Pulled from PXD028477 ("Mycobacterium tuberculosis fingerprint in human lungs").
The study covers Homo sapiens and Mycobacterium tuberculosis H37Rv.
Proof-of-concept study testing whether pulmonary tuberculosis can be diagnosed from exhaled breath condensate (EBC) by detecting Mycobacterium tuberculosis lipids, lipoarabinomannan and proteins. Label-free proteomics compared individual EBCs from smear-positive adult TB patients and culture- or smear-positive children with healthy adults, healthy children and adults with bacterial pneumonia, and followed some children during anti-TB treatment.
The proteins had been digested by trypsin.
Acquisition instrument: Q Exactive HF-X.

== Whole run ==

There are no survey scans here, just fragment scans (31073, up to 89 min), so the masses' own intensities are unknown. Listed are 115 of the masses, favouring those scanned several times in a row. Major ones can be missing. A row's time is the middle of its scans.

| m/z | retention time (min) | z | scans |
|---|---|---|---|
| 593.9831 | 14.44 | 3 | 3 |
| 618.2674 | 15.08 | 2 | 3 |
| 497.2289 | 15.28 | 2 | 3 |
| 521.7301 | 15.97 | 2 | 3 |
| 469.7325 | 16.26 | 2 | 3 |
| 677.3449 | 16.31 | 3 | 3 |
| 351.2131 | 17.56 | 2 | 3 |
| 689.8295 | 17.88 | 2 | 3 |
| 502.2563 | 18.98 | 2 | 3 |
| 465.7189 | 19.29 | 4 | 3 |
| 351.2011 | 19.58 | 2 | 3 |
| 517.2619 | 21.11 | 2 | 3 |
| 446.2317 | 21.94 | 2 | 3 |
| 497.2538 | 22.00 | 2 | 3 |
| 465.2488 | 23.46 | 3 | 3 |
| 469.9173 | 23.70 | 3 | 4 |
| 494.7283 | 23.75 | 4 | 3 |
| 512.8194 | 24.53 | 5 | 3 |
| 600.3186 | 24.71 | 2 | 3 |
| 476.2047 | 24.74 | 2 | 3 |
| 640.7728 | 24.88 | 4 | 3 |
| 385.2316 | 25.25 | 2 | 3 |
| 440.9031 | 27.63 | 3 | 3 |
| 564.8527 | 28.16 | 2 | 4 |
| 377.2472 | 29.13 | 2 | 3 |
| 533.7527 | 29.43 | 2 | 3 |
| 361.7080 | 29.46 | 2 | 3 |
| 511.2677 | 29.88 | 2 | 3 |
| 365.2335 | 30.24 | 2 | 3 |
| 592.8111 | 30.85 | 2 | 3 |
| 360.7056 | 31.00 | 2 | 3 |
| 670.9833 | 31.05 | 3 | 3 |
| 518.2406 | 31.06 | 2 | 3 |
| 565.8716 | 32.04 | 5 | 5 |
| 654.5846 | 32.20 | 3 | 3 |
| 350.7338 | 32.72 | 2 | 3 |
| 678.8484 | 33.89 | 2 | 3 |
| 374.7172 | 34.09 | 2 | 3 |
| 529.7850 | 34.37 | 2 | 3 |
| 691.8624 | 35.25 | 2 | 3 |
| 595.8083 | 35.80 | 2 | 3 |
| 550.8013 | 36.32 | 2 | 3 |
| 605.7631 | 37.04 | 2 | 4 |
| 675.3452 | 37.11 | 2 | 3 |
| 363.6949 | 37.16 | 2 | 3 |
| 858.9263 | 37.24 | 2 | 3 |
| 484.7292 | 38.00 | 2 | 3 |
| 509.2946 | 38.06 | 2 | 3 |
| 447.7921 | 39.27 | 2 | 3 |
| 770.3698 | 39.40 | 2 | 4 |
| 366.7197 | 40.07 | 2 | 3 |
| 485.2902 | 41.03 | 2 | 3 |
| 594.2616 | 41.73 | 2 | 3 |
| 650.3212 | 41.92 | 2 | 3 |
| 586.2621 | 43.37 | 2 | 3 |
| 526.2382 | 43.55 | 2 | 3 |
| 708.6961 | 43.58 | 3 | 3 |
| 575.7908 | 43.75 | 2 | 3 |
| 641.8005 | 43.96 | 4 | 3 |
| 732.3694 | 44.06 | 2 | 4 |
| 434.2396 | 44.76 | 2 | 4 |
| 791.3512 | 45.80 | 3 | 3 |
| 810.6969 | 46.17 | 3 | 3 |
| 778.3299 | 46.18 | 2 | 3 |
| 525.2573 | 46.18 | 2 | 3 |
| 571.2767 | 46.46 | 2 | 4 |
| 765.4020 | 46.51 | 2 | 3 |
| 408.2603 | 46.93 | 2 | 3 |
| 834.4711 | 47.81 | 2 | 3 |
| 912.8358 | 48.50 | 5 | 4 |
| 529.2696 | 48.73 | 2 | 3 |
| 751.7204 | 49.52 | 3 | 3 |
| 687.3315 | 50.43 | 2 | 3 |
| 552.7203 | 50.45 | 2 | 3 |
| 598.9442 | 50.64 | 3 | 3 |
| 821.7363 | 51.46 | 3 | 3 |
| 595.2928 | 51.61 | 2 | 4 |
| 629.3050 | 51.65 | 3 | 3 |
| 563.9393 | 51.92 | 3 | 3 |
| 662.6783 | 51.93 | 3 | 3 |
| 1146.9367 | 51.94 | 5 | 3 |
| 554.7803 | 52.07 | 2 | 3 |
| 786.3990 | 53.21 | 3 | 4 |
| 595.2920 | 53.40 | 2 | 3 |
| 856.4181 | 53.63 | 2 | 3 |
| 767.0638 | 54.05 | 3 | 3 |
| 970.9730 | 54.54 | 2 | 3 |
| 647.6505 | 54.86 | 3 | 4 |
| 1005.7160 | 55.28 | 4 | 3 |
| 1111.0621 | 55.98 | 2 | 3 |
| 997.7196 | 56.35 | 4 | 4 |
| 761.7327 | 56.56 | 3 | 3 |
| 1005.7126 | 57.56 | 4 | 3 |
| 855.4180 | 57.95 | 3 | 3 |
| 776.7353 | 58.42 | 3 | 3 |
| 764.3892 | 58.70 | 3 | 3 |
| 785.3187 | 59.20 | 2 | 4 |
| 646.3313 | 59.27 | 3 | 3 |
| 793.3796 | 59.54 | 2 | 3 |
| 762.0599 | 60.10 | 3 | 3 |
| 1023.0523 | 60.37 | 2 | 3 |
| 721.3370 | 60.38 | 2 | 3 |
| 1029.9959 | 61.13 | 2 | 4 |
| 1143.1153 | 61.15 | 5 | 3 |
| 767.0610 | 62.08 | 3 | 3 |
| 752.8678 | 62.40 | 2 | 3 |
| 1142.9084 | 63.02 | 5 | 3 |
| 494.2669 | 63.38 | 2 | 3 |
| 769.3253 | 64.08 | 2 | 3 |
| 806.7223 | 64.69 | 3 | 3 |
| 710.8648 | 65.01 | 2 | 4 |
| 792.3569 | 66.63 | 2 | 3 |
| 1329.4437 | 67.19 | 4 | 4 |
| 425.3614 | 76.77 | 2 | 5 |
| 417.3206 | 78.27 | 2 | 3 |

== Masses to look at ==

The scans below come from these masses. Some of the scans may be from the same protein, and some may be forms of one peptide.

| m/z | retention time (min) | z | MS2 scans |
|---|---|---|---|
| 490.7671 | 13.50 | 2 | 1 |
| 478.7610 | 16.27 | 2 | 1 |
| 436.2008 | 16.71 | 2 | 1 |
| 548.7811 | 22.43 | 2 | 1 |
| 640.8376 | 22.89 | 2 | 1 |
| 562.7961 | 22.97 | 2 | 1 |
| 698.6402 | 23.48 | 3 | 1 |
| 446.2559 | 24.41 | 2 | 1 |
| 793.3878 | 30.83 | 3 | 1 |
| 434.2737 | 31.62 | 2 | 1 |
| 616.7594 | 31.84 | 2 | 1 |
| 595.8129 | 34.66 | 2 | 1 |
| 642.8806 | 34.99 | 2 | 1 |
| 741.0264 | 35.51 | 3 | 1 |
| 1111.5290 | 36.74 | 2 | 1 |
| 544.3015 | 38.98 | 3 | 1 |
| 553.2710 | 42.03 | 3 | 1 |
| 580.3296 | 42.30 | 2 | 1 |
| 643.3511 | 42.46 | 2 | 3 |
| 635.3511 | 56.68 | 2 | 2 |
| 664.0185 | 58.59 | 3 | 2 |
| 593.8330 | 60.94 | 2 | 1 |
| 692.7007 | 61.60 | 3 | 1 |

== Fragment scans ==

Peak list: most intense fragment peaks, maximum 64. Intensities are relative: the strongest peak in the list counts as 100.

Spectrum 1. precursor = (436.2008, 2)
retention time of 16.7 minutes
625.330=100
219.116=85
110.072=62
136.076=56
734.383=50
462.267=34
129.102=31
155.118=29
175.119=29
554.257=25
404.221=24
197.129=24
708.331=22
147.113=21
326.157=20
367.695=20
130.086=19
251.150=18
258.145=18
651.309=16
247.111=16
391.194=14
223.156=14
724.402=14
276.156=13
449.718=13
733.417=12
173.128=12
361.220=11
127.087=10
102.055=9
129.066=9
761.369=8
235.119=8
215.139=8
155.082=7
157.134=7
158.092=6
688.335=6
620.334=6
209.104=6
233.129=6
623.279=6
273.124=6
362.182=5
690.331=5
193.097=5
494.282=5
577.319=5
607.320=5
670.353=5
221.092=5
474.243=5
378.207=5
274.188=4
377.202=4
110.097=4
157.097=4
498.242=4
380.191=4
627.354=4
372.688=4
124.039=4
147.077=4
Ions assigned:
136.076  immonium Y
175.119  y1+
554.257  y4+
708.331  y6+
326.157  y5++
651.309  y5+
391.194  y3+
102.055  immonium E
158.092  y1-NH3+
193.097  a2+
221.092  b2+
Sequence: YGPYSER (confidence 98%)
From: DNA ADP-ribosyl glycohydrolase (darG, O53605, Mycobacterium tuberculosis)

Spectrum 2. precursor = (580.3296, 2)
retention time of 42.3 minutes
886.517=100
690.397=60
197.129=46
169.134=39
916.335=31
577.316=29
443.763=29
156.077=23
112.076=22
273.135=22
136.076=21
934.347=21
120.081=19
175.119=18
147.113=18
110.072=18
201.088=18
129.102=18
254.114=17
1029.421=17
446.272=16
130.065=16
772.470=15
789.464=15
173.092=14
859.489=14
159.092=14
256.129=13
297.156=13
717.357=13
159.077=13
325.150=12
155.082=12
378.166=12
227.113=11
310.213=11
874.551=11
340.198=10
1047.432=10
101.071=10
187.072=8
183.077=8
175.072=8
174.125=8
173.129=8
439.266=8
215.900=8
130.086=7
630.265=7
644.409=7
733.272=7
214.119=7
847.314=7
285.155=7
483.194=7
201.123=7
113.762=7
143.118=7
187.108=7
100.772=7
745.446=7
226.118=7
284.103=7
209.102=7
Ions assigned:
886.517  y8+
690.397  y6+
577.316  y5+
443.763  y8++
175.119  y1+
446.272  y4+
789.464  y7+
256.129  b3-H2O+
310.213  internal-PVI
175.072  b2+
Sequence: SSVPVIMVTAR (confidence 99%)
From: Sensory transduction protein RegX3 (regX3, P9WGL9, Mycobacterium tuberculosis)

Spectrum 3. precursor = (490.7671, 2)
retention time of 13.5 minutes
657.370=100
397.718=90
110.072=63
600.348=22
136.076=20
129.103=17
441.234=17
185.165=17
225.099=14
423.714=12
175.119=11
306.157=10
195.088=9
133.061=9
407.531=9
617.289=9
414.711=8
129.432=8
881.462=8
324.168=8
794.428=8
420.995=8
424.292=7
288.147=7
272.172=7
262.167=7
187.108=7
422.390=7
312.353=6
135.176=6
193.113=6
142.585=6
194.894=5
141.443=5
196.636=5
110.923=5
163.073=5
Ions assigned:
657.370  y7+
397.718  y8++
110.072  immonium H
600.348  y6+
441.234  y9++
225.099  internal-SH
175.119  y1+
306.157  b3-H2O+
195.088  internal-HG
881.462  y9+
324.168  b3+
794.428  y8+
272.172  y2+
187.108  b2+
Sequence: VSHGGALSPR (confidence 99%)
From: Glutamine-dependent NAD(+) synthetase (nadE, P9WJJ3, Mycobacterium tuberculosis)

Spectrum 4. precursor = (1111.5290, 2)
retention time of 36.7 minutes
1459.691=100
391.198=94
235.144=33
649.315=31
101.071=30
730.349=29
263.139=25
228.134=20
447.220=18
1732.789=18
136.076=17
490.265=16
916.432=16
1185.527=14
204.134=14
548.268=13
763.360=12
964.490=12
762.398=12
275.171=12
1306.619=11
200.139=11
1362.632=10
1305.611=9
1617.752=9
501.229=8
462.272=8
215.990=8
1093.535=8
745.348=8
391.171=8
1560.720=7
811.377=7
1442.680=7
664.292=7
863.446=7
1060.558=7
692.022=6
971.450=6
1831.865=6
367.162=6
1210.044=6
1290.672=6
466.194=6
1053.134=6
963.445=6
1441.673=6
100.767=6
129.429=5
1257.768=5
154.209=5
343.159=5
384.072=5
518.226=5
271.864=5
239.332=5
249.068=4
Ions assigned:
1459.691  y15+
391.198  b3+
235.144  a2+
649.315  y7+
101.071  immonium Q
730.349  y15++
263.139  b2+
228.134  internal-VQ
447.220  y5+
1732.789  y18+
136.076  immonium Y
490.265  b4+
916.432  y19++
204.134  y2+
548.268  y6+
763.360  b7+
964.490  y10+
762.398  y8+
275.171  y3+
1306.619  y13+ 13C
200.139  internal-VQ-CO
1362.632  y14+
1305.611  y13+
1617.752  y17+
462.272  a4+
1093.535  y11+
745.348  b7-H2O+
1442.680  y15-H2O+ 13C
863.446  y9+
971.450  y20-H2O++
1831.865  y19+
367.162  internal-PGPD
1441.673  y15-H2O+
343.159  internal-QVN[Deamidated]
Sequence: YVQVN[Deamidated]GTPGPDETTLTTGDAGK (confidence 99%)
From: Superoxide dismutase [Cu-Zn] (sodC, P9WGE9, Mycobacterium tuberculosis)

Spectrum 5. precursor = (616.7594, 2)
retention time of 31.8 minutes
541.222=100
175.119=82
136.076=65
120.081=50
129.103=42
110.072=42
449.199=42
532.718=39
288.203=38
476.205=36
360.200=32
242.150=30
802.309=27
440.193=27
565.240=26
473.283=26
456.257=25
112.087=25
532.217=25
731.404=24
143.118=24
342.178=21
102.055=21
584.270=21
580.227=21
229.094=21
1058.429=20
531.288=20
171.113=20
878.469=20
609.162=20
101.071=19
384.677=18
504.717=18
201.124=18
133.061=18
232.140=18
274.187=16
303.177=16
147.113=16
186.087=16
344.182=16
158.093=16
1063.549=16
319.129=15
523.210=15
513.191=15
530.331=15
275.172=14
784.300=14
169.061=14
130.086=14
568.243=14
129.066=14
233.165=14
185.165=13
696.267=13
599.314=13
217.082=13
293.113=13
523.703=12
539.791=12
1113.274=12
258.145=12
Ions assigned: none made
Sequence: none found

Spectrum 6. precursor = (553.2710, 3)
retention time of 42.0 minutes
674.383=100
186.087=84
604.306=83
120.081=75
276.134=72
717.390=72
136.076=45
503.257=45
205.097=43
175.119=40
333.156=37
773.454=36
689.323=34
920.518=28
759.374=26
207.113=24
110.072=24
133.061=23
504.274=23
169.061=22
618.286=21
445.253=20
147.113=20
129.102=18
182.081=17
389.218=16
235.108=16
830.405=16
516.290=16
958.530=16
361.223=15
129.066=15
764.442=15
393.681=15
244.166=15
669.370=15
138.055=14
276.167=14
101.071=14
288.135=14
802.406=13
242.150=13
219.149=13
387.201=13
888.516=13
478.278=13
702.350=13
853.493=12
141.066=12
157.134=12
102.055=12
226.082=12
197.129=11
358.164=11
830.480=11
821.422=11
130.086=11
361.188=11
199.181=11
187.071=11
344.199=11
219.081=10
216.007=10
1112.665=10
Ions assigned:
136.076  immonium Y
175.119  y1+
759.374  y8+
207.113  a2+
445.253  y4+
235.108  b2+
830.405  y9+
516.290  y5+
702.350  y7+
102.055  immonium E
Sequence: AYLYGLM[Oxidation]AGGEAGVNR (confidence 90%)
From: Putative L-lactate dehydrogenase (lldD, P9WND5, Mycobacterium tuberculosis)

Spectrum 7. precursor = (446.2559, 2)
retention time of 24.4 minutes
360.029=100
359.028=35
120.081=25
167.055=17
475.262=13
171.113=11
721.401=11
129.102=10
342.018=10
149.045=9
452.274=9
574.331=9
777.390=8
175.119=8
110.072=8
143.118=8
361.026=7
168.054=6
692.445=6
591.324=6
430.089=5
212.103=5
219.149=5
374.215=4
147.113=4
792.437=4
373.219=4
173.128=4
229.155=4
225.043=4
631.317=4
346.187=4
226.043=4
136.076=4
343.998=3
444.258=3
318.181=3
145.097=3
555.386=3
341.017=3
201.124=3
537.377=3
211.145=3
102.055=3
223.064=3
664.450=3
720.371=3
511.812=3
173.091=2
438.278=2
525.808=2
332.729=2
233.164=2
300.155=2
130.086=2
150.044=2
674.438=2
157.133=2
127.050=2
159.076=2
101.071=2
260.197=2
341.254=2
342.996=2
Ions assigned:
120.081  immonium F
475.262  y5+
171.113  b2+
721.401  y7+
574.331  y6+
175.119  y1+
143.118  a2+
374.215  y4+
792.437  y8+
318.181  b3+
Sequence: VAFVTGAAR (confidence 99%)
From: Uncharacterized NAD-dependent oxidoreductase Rv0687 (Rv0687, P9WGS7, Mycobacterium tuberculosis)

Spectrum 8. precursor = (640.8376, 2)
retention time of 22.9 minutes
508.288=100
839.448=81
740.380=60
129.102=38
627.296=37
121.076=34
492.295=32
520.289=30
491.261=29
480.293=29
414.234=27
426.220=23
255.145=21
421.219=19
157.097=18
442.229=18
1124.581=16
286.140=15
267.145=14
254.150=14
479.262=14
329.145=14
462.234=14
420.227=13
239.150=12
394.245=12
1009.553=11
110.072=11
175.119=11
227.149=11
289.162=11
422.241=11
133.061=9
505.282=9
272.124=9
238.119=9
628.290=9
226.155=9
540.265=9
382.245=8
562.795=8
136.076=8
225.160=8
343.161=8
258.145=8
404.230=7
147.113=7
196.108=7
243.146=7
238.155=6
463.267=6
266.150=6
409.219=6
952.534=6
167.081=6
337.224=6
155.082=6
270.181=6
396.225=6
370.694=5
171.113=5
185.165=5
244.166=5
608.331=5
Ions assigned:
839.448  y8+
740.380  y7+
129.102  a2+
627.296  y6+
414.234  a5+
426.220  y4+
157.097  b2+
442.229  b5+
1124.581  y11+
286.140  internal-DGI
329.145  b4+
420.227  y8++
1009.553  y10+
110.072  immonium H
175.119  y1+
289.162  y3+
505.282  y10++
272.124  b3+
540.265  y5+
562.795  y11++
952.534  y9+
270.181  internal-GIV
370.694  y7++
Sequence: GVDGIVLSNHGGR (confidence 99%)
From: Putative L-lactate dehydrogenase (lldD, P9WND5, Mycobacterium tuberculosis)

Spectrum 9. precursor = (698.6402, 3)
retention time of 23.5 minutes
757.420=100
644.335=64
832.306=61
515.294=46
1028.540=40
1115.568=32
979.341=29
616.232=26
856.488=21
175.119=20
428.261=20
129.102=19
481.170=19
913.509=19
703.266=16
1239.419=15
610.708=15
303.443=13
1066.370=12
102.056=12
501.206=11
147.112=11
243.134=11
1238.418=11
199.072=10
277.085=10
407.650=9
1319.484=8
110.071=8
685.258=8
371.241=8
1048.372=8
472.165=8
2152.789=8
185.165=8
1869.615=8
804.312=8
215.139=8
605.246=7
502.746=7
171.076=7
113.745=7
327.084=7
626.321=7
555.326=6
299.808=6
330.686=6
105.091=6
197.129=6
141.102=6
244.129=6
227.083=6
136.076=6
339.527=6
Ions assigned:
757.420  y7+
644.335  y6+
832.306  b8+
515.294  y5+
1028.540  y10+
1115.568  y11+
979.341  b9+
616.232  b6+
856.488  y8+
175.119  y1+
428.261  y4+
481.170  b9-H2O++
913.509  y9+
703.266  b7+
1239.419  b12+ 13C
610.708  b12-H2O++
1066.370  b10+
102.056  immonium E
501.206  b5+
243.134  internal-LE
1238.418  b12+
277.085  internal-EM[Oxidation]
407.650  b8-H2O++
1319.484  b13-H2O+
685.258  b7-H2O+
371.241  y3+
1048.372  b10-H2O+
804.312  a8+
215.139  internal-LE-CO
626.321  y6-H2O+
197.129  internal-PV
Sequence: RGGDDDSEM[Oxidation]SDGVLESGPVR (confidence 99%)
From: Sensory transduction protein RegX3 (regX3, P9WGL9, Mycobacterium tuberculosis)

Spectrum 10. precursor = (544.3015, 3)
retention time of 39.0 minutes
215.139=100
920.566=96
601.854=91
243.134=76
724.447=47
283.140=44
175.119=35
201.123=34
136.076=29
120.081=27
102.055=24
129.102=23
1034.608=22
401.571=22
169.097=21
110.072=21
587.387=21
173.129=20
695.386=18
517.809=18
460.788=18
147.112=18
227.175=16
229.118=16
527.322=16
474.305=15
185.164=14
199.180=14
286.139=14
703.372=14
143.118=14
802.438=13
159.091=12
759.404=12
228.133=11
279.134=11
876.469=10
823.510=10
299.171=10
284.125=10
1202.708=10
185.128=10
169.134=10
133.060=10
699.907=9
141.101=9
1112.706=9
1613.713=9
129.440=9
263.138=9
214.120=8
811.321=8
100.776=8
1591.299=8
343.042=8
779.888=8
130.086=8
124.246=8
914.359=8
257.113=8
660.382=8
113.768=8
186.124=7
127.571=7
Ions assigned:
215.139  a2+
920.566  y8+
601.854  y11++
243.134  b2+
724.447  y6+
283.140  internal-PAN
175.119  y1+
201.123  internal-VT
102.055  immonium E
1034.608  y9+
169.097  internal-PA
110.072  immonium H
587.387  y5+
173.129  internal-VT-CO
517.809  y9++
460.788  y8++
474.305  y4+
759.404  y14++
823.510  y7+
284.125  internal-ADP
1202.708  y11+
141.101  internal-PA-CO
Sequence: IEADPANPVHLVTVR (confidence 99%)
From: Sensory transduction protein RegX3 (regX3, P9WGL9, Mycobacterium tuberculosis)

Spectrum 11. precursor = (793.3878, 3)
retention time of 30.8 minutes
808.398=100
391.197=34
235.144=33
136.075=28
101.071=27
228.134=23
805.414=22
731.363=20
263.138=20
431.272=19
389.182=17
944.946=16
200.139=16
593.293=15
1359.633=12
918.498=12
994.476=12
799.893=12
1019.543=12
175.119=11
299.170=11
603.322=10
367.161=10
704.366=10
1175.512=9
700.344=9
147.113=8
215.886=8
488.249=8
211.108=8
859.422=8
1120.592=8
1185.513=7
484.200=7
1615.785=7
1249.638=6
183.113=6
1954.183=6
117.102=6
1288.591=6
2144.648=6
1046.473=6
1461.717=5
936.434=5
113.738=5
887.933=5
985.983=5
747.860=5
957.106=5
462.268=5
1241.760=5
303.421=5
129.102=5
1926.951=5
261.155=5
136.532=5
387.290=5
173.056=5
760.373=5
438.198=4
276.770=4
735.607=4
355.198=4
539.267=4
Relative to scan 4, the neutral mass is about 156.10 Da heavier. Recurring here: scan 4's b2+ and b3+. Moved by the same mass: that scan's y3+ to 431.272 (y4+ here), y5+ to 603.322 (y6+ here), y6+ to 704.366 (y7+ here), y7+ to 805.414 (y8+ here), y8+ to 918.498 (y9+ here).
Ions assigned:
808.398  y16++
391.197  b3+
235.144  a2+
136.075  immonium Y
101.071  immonium Q
228.134  internal-VQ
805.414  y8+
731.363  y14++
263.138  b2+
431.272  y4+
944.946  y19++
200.139  internal-VQ-CO
918.498  y9+
994.476  y20++
799.893  y16-NH3++
1019.543  y10+
175.119  y1+
603.322  y6+
367.161  internal-PGPD
704.366  y7+
1120.592  y11+
1615.785  y16+
1249.638  y12+
1461.717  y14+
936.434  y19-NH3++
173.056  internal-N[Deamidated]G
Sequence: YVQVN[Deamidated]GTPGPDETTLTTGDAGKR (confidence 60%); anything else (confidence 40%)
From: Superoxide dismutase [Cu-Zn] (sodC, P9WGE9, Mycobacterium tuberculosis), if the peptide is right

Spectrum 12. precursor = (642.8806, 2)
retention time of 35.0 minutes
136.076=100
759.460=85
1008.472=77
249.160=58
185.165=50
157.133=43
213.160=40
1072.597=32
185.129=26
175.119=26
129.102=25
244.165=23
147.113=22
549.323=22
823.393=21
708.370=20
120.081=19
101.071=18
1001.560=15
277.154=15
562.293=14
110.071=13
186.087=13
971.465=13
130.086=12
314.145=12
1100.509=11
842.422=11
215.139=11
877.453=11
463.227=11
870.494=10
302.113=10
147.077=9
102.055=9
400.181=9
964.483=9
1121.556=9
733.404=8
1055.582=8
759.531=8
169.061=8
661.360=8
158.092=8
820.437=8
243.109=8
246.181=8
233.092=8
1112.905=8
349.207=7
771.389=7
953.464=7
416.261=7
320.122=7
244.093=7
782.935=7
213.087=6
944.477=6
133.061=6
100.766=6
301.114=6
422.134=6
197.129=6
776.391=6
Ions assigned:
759.460  y7+
185.165  a2+
213.160  b2+
1072.597  y10+
129.102  y1-H2O+
147.113  y1+
549.323  y5+
101.071  immonium Q
1001.560  y9+
130.086  y1-NH3+
314.145  internal-ANQ
870.494  y8-NH3+
349.207  y3+
Sequence: VLANQPISLTTK (confidence 99%)
From: DNA ADP-ribosyl glycohydrolase (darG, O53605, Mycobacterium tuberculosis)

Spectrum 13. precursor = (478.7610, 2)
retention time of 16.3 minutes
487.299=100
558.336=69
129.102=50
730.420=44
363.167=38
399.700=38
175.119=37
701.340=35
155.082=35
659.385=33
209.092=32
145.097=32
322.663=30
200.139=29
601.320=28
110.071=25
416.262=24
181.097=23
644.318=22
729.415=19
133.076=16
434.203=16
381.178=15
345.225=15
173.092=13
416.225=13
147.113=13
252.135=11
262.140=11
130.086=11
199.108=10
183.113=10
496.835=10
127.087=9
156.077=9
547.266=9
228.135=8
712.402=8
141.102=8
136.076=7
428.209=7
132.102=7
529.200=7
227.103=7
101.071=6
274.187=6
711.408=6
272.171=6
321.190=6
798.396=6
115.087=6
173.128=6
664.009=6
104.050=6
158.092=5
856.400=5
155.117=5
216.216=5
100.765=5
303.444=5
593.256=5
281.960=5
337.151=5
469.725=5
Ions assigned:
487.299  y5+
558.336  y6+
730.420  y8+
175.119  y1+
659.385  y7+
209.092  b2-H2O+
416.262  y4+
381.178  b4-H2O+
345.225  y3+
199.108  a2+
227.103  b2+
274.187  y2+
321.190  y7-H2O++
158.092  y1-NH3+
Sequence: EPATAAAAVR (confidence 99%)
From: DNA ADP-ribosyl glycohydrolase (darG, O53605, Mycobacterium tuberculosis)

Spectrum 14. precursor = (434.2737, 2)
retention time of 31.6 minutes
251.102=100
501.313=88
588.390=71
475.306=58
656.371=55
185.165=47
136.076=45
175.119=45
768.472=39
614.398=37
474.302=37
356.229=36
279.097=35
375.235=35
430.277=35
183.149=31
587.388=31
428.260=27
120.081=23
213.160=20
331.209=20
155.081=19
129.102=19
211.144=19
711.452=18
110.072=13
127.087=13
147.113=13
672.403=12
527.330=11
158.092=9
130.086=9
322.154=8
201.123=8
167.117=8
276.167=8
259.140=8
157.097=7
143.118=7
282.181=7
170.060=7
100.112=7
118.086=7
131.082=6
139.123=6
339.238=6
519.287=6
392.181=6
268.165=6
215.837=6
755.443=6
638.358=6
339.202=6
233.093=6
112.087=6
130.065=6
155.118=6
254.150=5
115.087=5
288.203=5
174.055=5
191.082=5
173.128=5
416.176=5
Ions assigned:
501.313  y5+
175.119  y1+
768.472  y8+
614.398  y6+
356.229  y7++
430.277  y4+
331.209  y3+
129.102  a2+
711.452  y7+
158.092  y1-NH3+
157.097  b2+
282.181  internal-PLA
268.165  internal-GPL
339.202  internal-GPLA
112.087  immonium R-NH3
254.150  b3+
Sequence: VGPLAVGVR (confidence 99%)
From: Hypothetical oxidoreductase (Rv3093c, O05772, Mycobacterium tuberculosis)
Further peaks fit a co-eluting peptide: DYLVVTR [z=2] - y2+ 276.167, b2+ 279.097, y3+ 375.235, b3+ 392.181, y4+ 474.302, y5+ 587.388

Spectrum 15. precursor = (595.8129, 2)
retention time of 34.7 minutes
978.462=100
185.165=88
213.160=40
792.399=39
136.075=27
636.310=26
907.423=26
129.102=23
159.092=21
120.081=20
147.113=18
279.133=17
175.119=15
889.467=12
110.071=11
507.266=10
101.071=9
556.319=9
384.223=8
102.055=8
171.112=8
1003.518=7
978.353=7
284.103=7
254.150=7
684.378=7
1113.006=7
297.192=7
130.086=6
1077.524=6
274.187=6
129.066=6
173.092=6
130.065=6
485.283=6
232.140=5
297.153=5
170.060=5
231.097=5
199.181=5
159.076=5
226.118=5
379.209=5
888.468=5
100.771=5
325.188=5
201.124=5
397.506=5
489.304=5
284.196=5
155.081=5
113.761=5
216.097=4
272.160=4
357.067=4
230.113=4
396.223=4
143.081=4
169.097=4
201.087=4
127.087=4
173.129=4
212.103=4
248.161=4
Ions assigned:
978.462  y9+
185.165  a2+
213.160  b2+
792.399  y7+
636.310  y5+
907.423  y8+
120.081  immonium F
175.119  y1+
507.266  y4+
101.071  immonium Q
102.055  immonium E
171.112  internal-VA
1077.524  y10+
232.140  y2+
379.209  y3+
284.196  b3+
Sequence: LVADGVEQFGR (confidence 99%)
From: Uncharacterized NAD-dependent oxidoreductase Rv0687 (Rv0687, P9WGS7, Mycobacterium tuberculosis)
Further peaks fit a co-eluting peptide: WNGFQAGGPVR [z=2] - y2+ 274.187, y5+ 485.283, y6+ 556.319, y7+ 684.378, y9+ 888.468

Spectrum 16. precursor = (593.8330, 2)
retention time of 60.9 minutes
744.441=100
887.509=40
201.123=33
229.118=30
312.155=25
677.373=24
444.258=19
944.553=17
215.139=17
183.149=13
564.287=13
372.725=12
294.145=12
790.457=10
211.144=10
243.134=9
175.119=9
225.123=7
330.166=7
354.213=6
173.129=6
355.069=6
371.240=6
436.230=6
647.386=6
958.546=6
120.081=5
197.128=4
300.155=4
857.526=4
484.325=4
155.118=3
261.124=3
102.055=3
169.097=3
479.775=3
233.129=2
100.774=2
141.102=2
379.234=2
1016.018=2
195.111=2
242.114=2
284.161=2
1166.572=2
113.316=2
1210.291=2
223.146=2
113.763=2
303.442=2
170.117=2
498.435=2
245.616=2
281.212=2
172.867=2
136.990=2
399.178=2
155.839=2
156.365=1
Ions assigned:
887.509  y7+
201.123  a2+
229.118  b2+
677.373  y5+
444.258  y7++
564.287  y4+
790.457  y6+
175.119  y1+
436.230  y3+
958.546  y8+
120.081  immonium F
300.155  b3+
479.775  y8++
Sequence: DLAPLLQFNR (confidence 99%)
From: Putative L-lactate dehydrogenase (lldD, P9WND5, Mycobacterium tuberculosis)

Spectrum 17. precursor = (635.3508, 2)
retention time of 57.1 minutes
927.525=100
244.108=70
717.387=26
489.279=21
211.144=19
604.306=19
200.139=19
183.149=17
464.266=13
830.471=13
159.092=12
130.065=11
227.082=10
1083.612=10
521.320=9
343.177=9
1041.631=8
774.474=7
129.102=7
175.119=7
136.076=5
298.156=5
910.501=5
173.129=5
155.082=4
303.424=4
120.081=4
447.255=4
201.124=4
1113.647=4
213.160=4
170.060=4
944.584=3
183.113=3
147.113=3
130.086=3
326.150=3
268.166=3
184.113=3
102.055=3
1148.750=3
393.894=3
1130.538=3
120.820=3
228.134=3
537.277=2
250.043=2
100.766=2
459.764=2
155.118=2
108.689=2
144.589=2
Ions assigned:
927.525  y9+
244.108  b2+
717.387  y7+
489.279  y5+
211.144  internal-PL
604.306  y6+
183.149  internal-PL-CO
464.266  y9++
830.471  y8+
159.092  immonium W
1083.612  y11+
343.177  b3+
175.119  y1+
910.501  y9-NH3+
173.129  internal-TV-CO
201.124  internal-TV
183.113  internal-TV-H2O
Sequence: WGVPLIDGGTVR (confidence 99%)
From: Probable enoyl-CoA hydratase EchA5 (Enoyl hydrase) (Unsaturated acyl-CoA hydratase) (Crotonase) (echA5, I6Y4E8, Mycobacterium tuberculosis)

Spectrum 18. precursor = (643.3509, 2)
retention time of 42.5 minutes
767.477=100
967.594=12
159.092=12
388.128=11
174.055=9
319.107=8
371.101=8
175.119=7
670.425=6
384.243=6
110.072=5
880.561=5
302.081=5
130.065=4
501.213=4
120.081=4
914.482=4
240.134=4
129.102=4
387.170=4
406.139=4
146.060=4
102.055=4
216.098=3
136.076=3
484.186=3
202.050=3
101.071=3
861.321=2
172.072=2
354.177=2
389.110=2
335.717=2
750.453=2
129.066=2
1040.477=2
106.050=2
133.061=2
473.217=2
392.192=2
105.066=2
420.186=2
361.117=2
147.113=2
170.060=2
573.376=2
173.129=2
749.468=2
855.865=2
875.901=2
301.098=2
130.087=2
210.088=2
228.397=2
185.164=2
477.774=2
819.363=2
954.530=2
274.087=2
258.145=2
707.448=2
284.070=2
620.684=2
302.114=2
Ions assigned:
767.477  y7+
967.594  y9+
388.128  b4-H2O+
319.107  b3+
175.119  y1+
670.425  y6+
384.243  y7++
880.561  y8+
302.081  b3-NH3+
501.213  b5-H2O+
406.139  b4+
172.072  b2+
389.110  b4-NH3+
335.717  y6++
750.453  y7-NH3+
573.376  y5+
749.468  y7-H2O+
301.098  b3-H2O+
Sequence: NGM[Oxidation]SIPPALTLR (confidence 99%)
From: Putative L-lactate dehydrogenase (lldD, P9WND5, Mycobacterium tuberculosis)

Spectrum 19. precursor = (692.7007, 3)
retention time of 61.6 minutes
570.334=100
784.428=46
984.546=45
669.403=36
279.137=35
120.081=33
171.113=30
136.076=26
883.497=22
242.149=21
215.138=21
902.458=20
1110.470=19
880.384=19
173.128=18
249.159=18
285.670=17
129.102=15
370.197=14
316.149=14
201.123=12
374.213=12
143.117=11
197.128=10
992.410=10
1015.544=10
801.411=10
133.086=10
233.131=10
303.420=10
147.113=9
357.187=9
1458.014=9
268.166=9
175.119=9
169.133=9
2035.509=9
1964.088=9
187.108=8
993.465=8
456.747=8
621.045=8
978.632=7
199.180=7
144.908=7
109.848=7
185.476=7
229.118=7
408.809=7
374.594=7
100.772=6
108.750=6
Ions assigned:
570.334  y6+
784.428  y8+
984.546  y10+
669.403  y7+
120.081  immonium F
171.113  b2+
883.497  y9+
242.149  b3+
880.384  b9+
173.128  internal-VT-CO
285.670  y6++
316.149  internal-TVD
201.123  internal-VT
374.213  y4+
143.117  a2+
197.128  internal-VP
357.187  y4-NH3+
268.166  internal-PVA
175.119  y1+
169.133  internal-VP-CO
993.465  b10+
Sequence: VAAAGFDTM[Oxidation]LVTVDVPVAGAR (confidence 99%)
From: Putative L-lactate dehydrogenase (lldD, P9WND5, Mycobacterium tuberculosis)

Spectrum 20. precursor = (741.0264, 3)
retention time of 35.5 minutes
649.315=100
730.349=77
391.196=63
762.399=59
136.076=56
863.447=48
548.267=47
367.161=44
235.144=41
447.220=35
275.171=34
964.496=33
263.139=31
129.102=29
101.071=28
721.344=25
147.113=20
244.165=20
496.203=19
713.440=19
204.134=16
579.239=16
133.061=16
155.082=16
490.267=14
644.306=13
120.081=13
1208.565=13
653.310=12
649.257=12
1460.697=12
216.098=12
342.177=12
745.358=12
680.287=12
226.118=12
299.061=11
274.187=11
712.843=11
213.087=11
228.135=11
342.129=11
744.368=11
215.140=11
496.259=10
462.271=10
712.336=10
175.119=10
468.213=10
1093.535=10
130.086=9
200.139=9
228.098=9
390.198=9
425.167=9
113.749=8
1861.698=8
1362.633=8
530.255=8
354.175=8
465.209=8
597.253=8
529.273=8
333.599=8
Relative to scan 4, the neutral mass is about 0.99 Da lighter. The peaks in common include scan 4's y6+, y7+, y8+, y9+, y10+, y11+, y14+ and y15++.
Ions assigned:
649.315  y7+
730.349  y15++
391.196  b3+
762.399  y8+
136.076  immonium Y
863.447  y9+
548.267  y6+
367.161  internal-PGPD
235.144  a2+
447.220  y5+
275.171  y3+
964.496  y10+
263.139  b2+
129.102  y1-H2O+
101.071  immonium Q
721.344  y15-H2O++
147.113  y1+
496.203  internal-PGPDE
204.134  y2+
155.082  internal-PG
490.267  b4+
644.306  b6-NH3+
1208.565  y12+
653.310  y13++
342.177  internal-QVN
745.358  b7-NH3+
213.087  internal-PD
228.135  internal-VQ
342.129  internal-PDE
744.368  b7-H2O+
215.140  internal-TL
462.271  a4+
1093.535  y11+
130.086  y1-NH3+
200.139  internal-VQ-CO
390.198  y4+
1362.633  y14+
530.255  y6-H2O+
597.253  internal-PGPDET
Sequence: YVQVNGTPGPDETTLTTGDAGK (confidence 99%)
From: Superoxide dismutase [Cu-Zn] (sodC, P9WGE9, Mycobacterium tuberculosis)

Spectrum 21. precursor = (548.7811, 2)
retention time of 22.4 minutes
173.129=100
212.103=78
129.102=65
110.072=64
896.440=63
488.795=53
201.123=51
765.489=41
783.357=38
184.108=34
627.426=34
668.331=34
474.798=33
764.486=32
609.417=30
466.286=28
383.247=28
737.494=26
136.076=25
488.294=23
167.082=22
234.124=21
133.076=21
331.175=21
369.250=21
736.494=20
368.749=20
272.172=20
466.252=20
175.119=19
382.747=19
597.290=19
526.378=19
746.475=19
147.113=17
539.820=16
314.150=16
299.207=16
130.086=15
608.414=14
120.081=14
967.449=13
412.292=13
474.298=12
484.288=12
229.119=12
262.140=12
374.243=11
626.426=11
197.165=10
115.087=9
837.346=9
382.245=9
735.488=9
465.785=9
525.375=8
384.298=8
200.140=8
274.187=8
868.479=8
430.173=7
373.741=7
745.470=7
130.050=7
Ions assigned:
173.129  a2+
110.072  immonium H
896.440  y8+
201.123  b2+
783.357  y7+
668.331  y6+
272.172  y2+
466.252  y4+
175.119  y1+
597.290  y5+
Sequence: TVLDAMGHPR (confidence 99%)
From: Putative L-lactate dehydrogenase (lldD, P9WND5, Mycobacterium tuberculosis)

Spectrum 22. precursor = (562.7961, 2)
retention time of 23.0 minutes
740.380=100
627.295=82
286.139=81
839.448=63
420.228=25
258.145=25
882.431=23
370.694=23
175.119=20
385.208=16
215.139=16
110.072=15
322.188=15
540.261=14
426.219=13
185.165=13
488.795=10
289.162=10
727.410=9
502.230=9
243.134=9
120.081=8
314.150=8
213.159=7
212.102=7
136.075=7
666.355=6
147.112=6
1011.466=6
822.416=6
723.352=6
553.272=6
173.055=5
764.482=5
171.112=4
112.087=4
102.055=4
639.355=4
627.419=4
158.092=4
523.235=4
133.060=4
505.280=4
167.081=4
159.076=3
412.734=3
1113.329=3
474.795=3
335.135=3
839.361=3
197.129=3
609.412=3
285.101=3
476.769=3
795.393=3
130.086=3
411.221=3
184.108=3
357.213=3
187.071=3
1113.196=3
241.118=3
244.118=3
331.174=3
Against scan 8, the neutral mass is about 156.08 Da lighter. Shared peaks include scan 8's y4+, y5+, y6+, y7+, y7++, y8+, y8++ and y10++. Shifted by that mass: that scan's b5+ to 286.139 (b3+ here).
Ions assigned:
740.380  y7+
627.295  y6+
286.139  b3+
839.448  y8+
420.228  y8++
258.145  a3+
370.694  y7++
175.119  y1+
385.208  b4+
110.072  immonium H
540.261  y5+
426.219  y4+
185.165  internal-IV-CO
289.162  y3+
314.150  y6++
213.159  internal-IV
822.416  y8-NH3+
723.352  y7-NH3+
173.055  b2+
171.112  internal-GI
112.087  immonium R-NH3
158.092  y1-NH3+
523.235  y5-NH3+
505.280  y10++
476.769  y9++
411.221  y8-H2O++
357.213  a4+
Sequence: DGIVLSNHGGR (confidence 99%)
From: Putative L-lactate dehydrogenase (lldD, P9WND5, Mycobacterium tuberculosis)

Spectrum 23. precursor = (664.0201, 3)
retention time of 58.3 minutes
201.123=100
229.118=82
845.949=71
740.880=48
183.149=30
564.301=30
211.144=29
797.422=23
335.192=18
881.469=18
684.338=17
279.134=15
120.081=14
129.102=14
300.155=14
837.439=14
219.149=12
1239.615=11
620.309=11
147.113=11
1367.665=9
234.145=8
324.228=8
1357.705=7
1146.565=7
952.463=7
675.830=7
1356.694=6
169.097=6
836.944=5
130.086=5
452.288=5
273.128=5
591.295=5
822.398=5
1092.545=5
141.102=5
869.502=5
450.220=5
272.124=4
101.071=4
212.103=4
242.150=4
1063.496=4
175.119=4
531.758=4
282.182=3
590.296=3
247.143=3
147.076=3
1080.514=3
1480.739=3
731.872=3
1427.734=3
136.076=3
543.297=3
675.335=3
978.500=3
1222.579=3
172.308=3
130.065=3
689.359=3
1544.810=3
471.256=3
Compared with scan 16, the neutral mass is about 803.39 Da heavier. The peaks in common include scan 16's b2+ and b3+. Shifted by that mass, divided by the ion's charge: scan 16's y1+ to 978.500 (y8+ here), y3+ to 1239.615 (y10+ here), y4+ to 1367.665 (y11+ here), y7++ to 845.949 (y14++ here), y8++ to 881.469 (y15++ here).
Ions assigned:
201.123  a2+
229.118  b2+
845.949  y14++
740.880  y12++
183.149  internal-PL-CO
564.301  y14+++
211.144  internal-PL
797.422  y13++
335.192  y3+
881.469  y15++
684.338  y11++
120.081  immonium F
129.102  y1-H2O+
300.155  b3+
837.439  y14-NH3++
1239.615  y10+
620.309  y10++
147.113  y1+
1367.665  y11+
234.145  y2+
324.228  internal-PLL
675.830  y11-NH3++
169.097  internal-AP
836.944  y14-H2O++
130.086  y1-NH3+
452.288  internal-PLLQ
822.398  y7+
1092.545  y9+
141.102  internal-AP-CO
450.220  y4+
101.071  immonium Q
242.150  internal-LQ
282.182  internal-LAP
731.872  y12-H2O++
675.335  y11-H2O++
978.500  y8+
1222.579  y10-NH3+
Sequence: DLAPLLQFNRPQFDTSK (confidence 99%)
From: Putative L-lactate dehydrogenase (lldD, P9WND5, Mycobacterium tuberculosis)

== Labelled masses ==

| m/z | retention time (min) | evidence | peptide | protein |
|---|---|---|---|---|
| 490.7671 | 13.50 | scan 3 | VSHGGALSPR | nadE |
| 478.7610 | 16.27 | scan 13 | EPATAAAAVR | darG |
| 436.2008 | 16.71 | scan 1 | YGPYSER | darG |
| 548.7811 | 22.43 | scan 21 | TVLDAMGHPR | lldD |
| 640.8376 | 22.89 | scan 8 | GVDGIVLSNHGGR | lldD |
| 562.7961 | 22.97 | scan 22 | DGIVLSNHGGR | lldD |
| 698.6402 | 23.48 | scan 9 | RGGDDDSEM[Oxidation]SDGVLESGPVR | regX3 |
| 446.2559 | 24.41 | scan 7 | VAFVTGAAR | Rv0687 |
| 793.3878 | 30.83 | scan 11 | YVQVN[Deamidated]GTPGPDETTLTTGDAGKR (uncertain) | sodC, if the peptide is right |
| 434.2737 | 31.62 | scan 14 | VGPLAVGVR | Hypothetical oxidoreductase (O05772) |
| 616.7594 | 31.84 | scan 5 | unknown | - |
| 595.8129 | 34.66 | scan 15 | LVADGVEQFGR | Rv0687 |
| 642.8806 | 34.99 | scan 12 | VLANQPISLTTK | darG |
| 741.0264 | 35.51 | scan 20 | YVQVNGTPGPDETTLTTGDAGK | sodC |
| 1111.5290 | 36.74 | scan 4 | YVQVN[Deamidated]GTPGPDETTLTTGDAGK | sodC |
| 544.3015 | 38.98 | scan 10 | IEADPANPVHLVTVR | regX3 |
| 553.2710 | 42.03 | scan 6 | AYLYGLM[Oxidation]AGGEAGVNR | lldD |
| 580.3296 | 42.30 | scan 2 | SSVPVIMVTAR | regX3 |
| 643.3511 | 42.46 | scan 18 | NGM[Oxidation]SIPPALTLR | lldD |
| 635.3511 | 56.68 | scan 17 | WGVPLIDGGTVR | echA5 |
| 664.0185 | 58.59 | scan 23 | DLAPLLQFNRPQFDTSK | lldD |
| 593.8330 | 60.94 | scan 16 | DLAPLLQFNR | lldD |
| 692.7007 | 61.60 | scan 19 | VAAAGFDTM[Oxidation]LVTVDVPVAGAR | lldD |

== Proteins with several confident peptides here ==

- Scans 1, 12 and 13: 3 peptides of DNA ADP-ribosyl glycohydrolase (darG, O53605, Mycobacterium tuberculosis). These scans cover residues 222-228, 251-262 and 317-326 of its 352 residues.
- Scans 2, 9 and 10: 3 peptides of Sensory transduction protein RegX3 (regX3, P9WGL9, Mycobacterium tuberculosis). These scans cover residues 71-81, 118-137 and 205-219 of its 227 residues.
- Scans 6, 8, 16, 18, 19, 21, 22 and 23: 8 peptides of Putative L-lactate dehydrogenase (lldD, P9WND5, Mycobacterium tuberculosis). These scans cover residues 12-28, 176-196, 202-223, 292-304 and 357-372 of its 414 residues.
- Scans 7 and 15: 2 peptides of Uncharacterized NAD-dependent oxidoreductase Rv0687 (Rv0687, P9WGS7, Mycobacterium tuberculosis). These scans cover residues 12-20 and 90-100 of its 275 residues.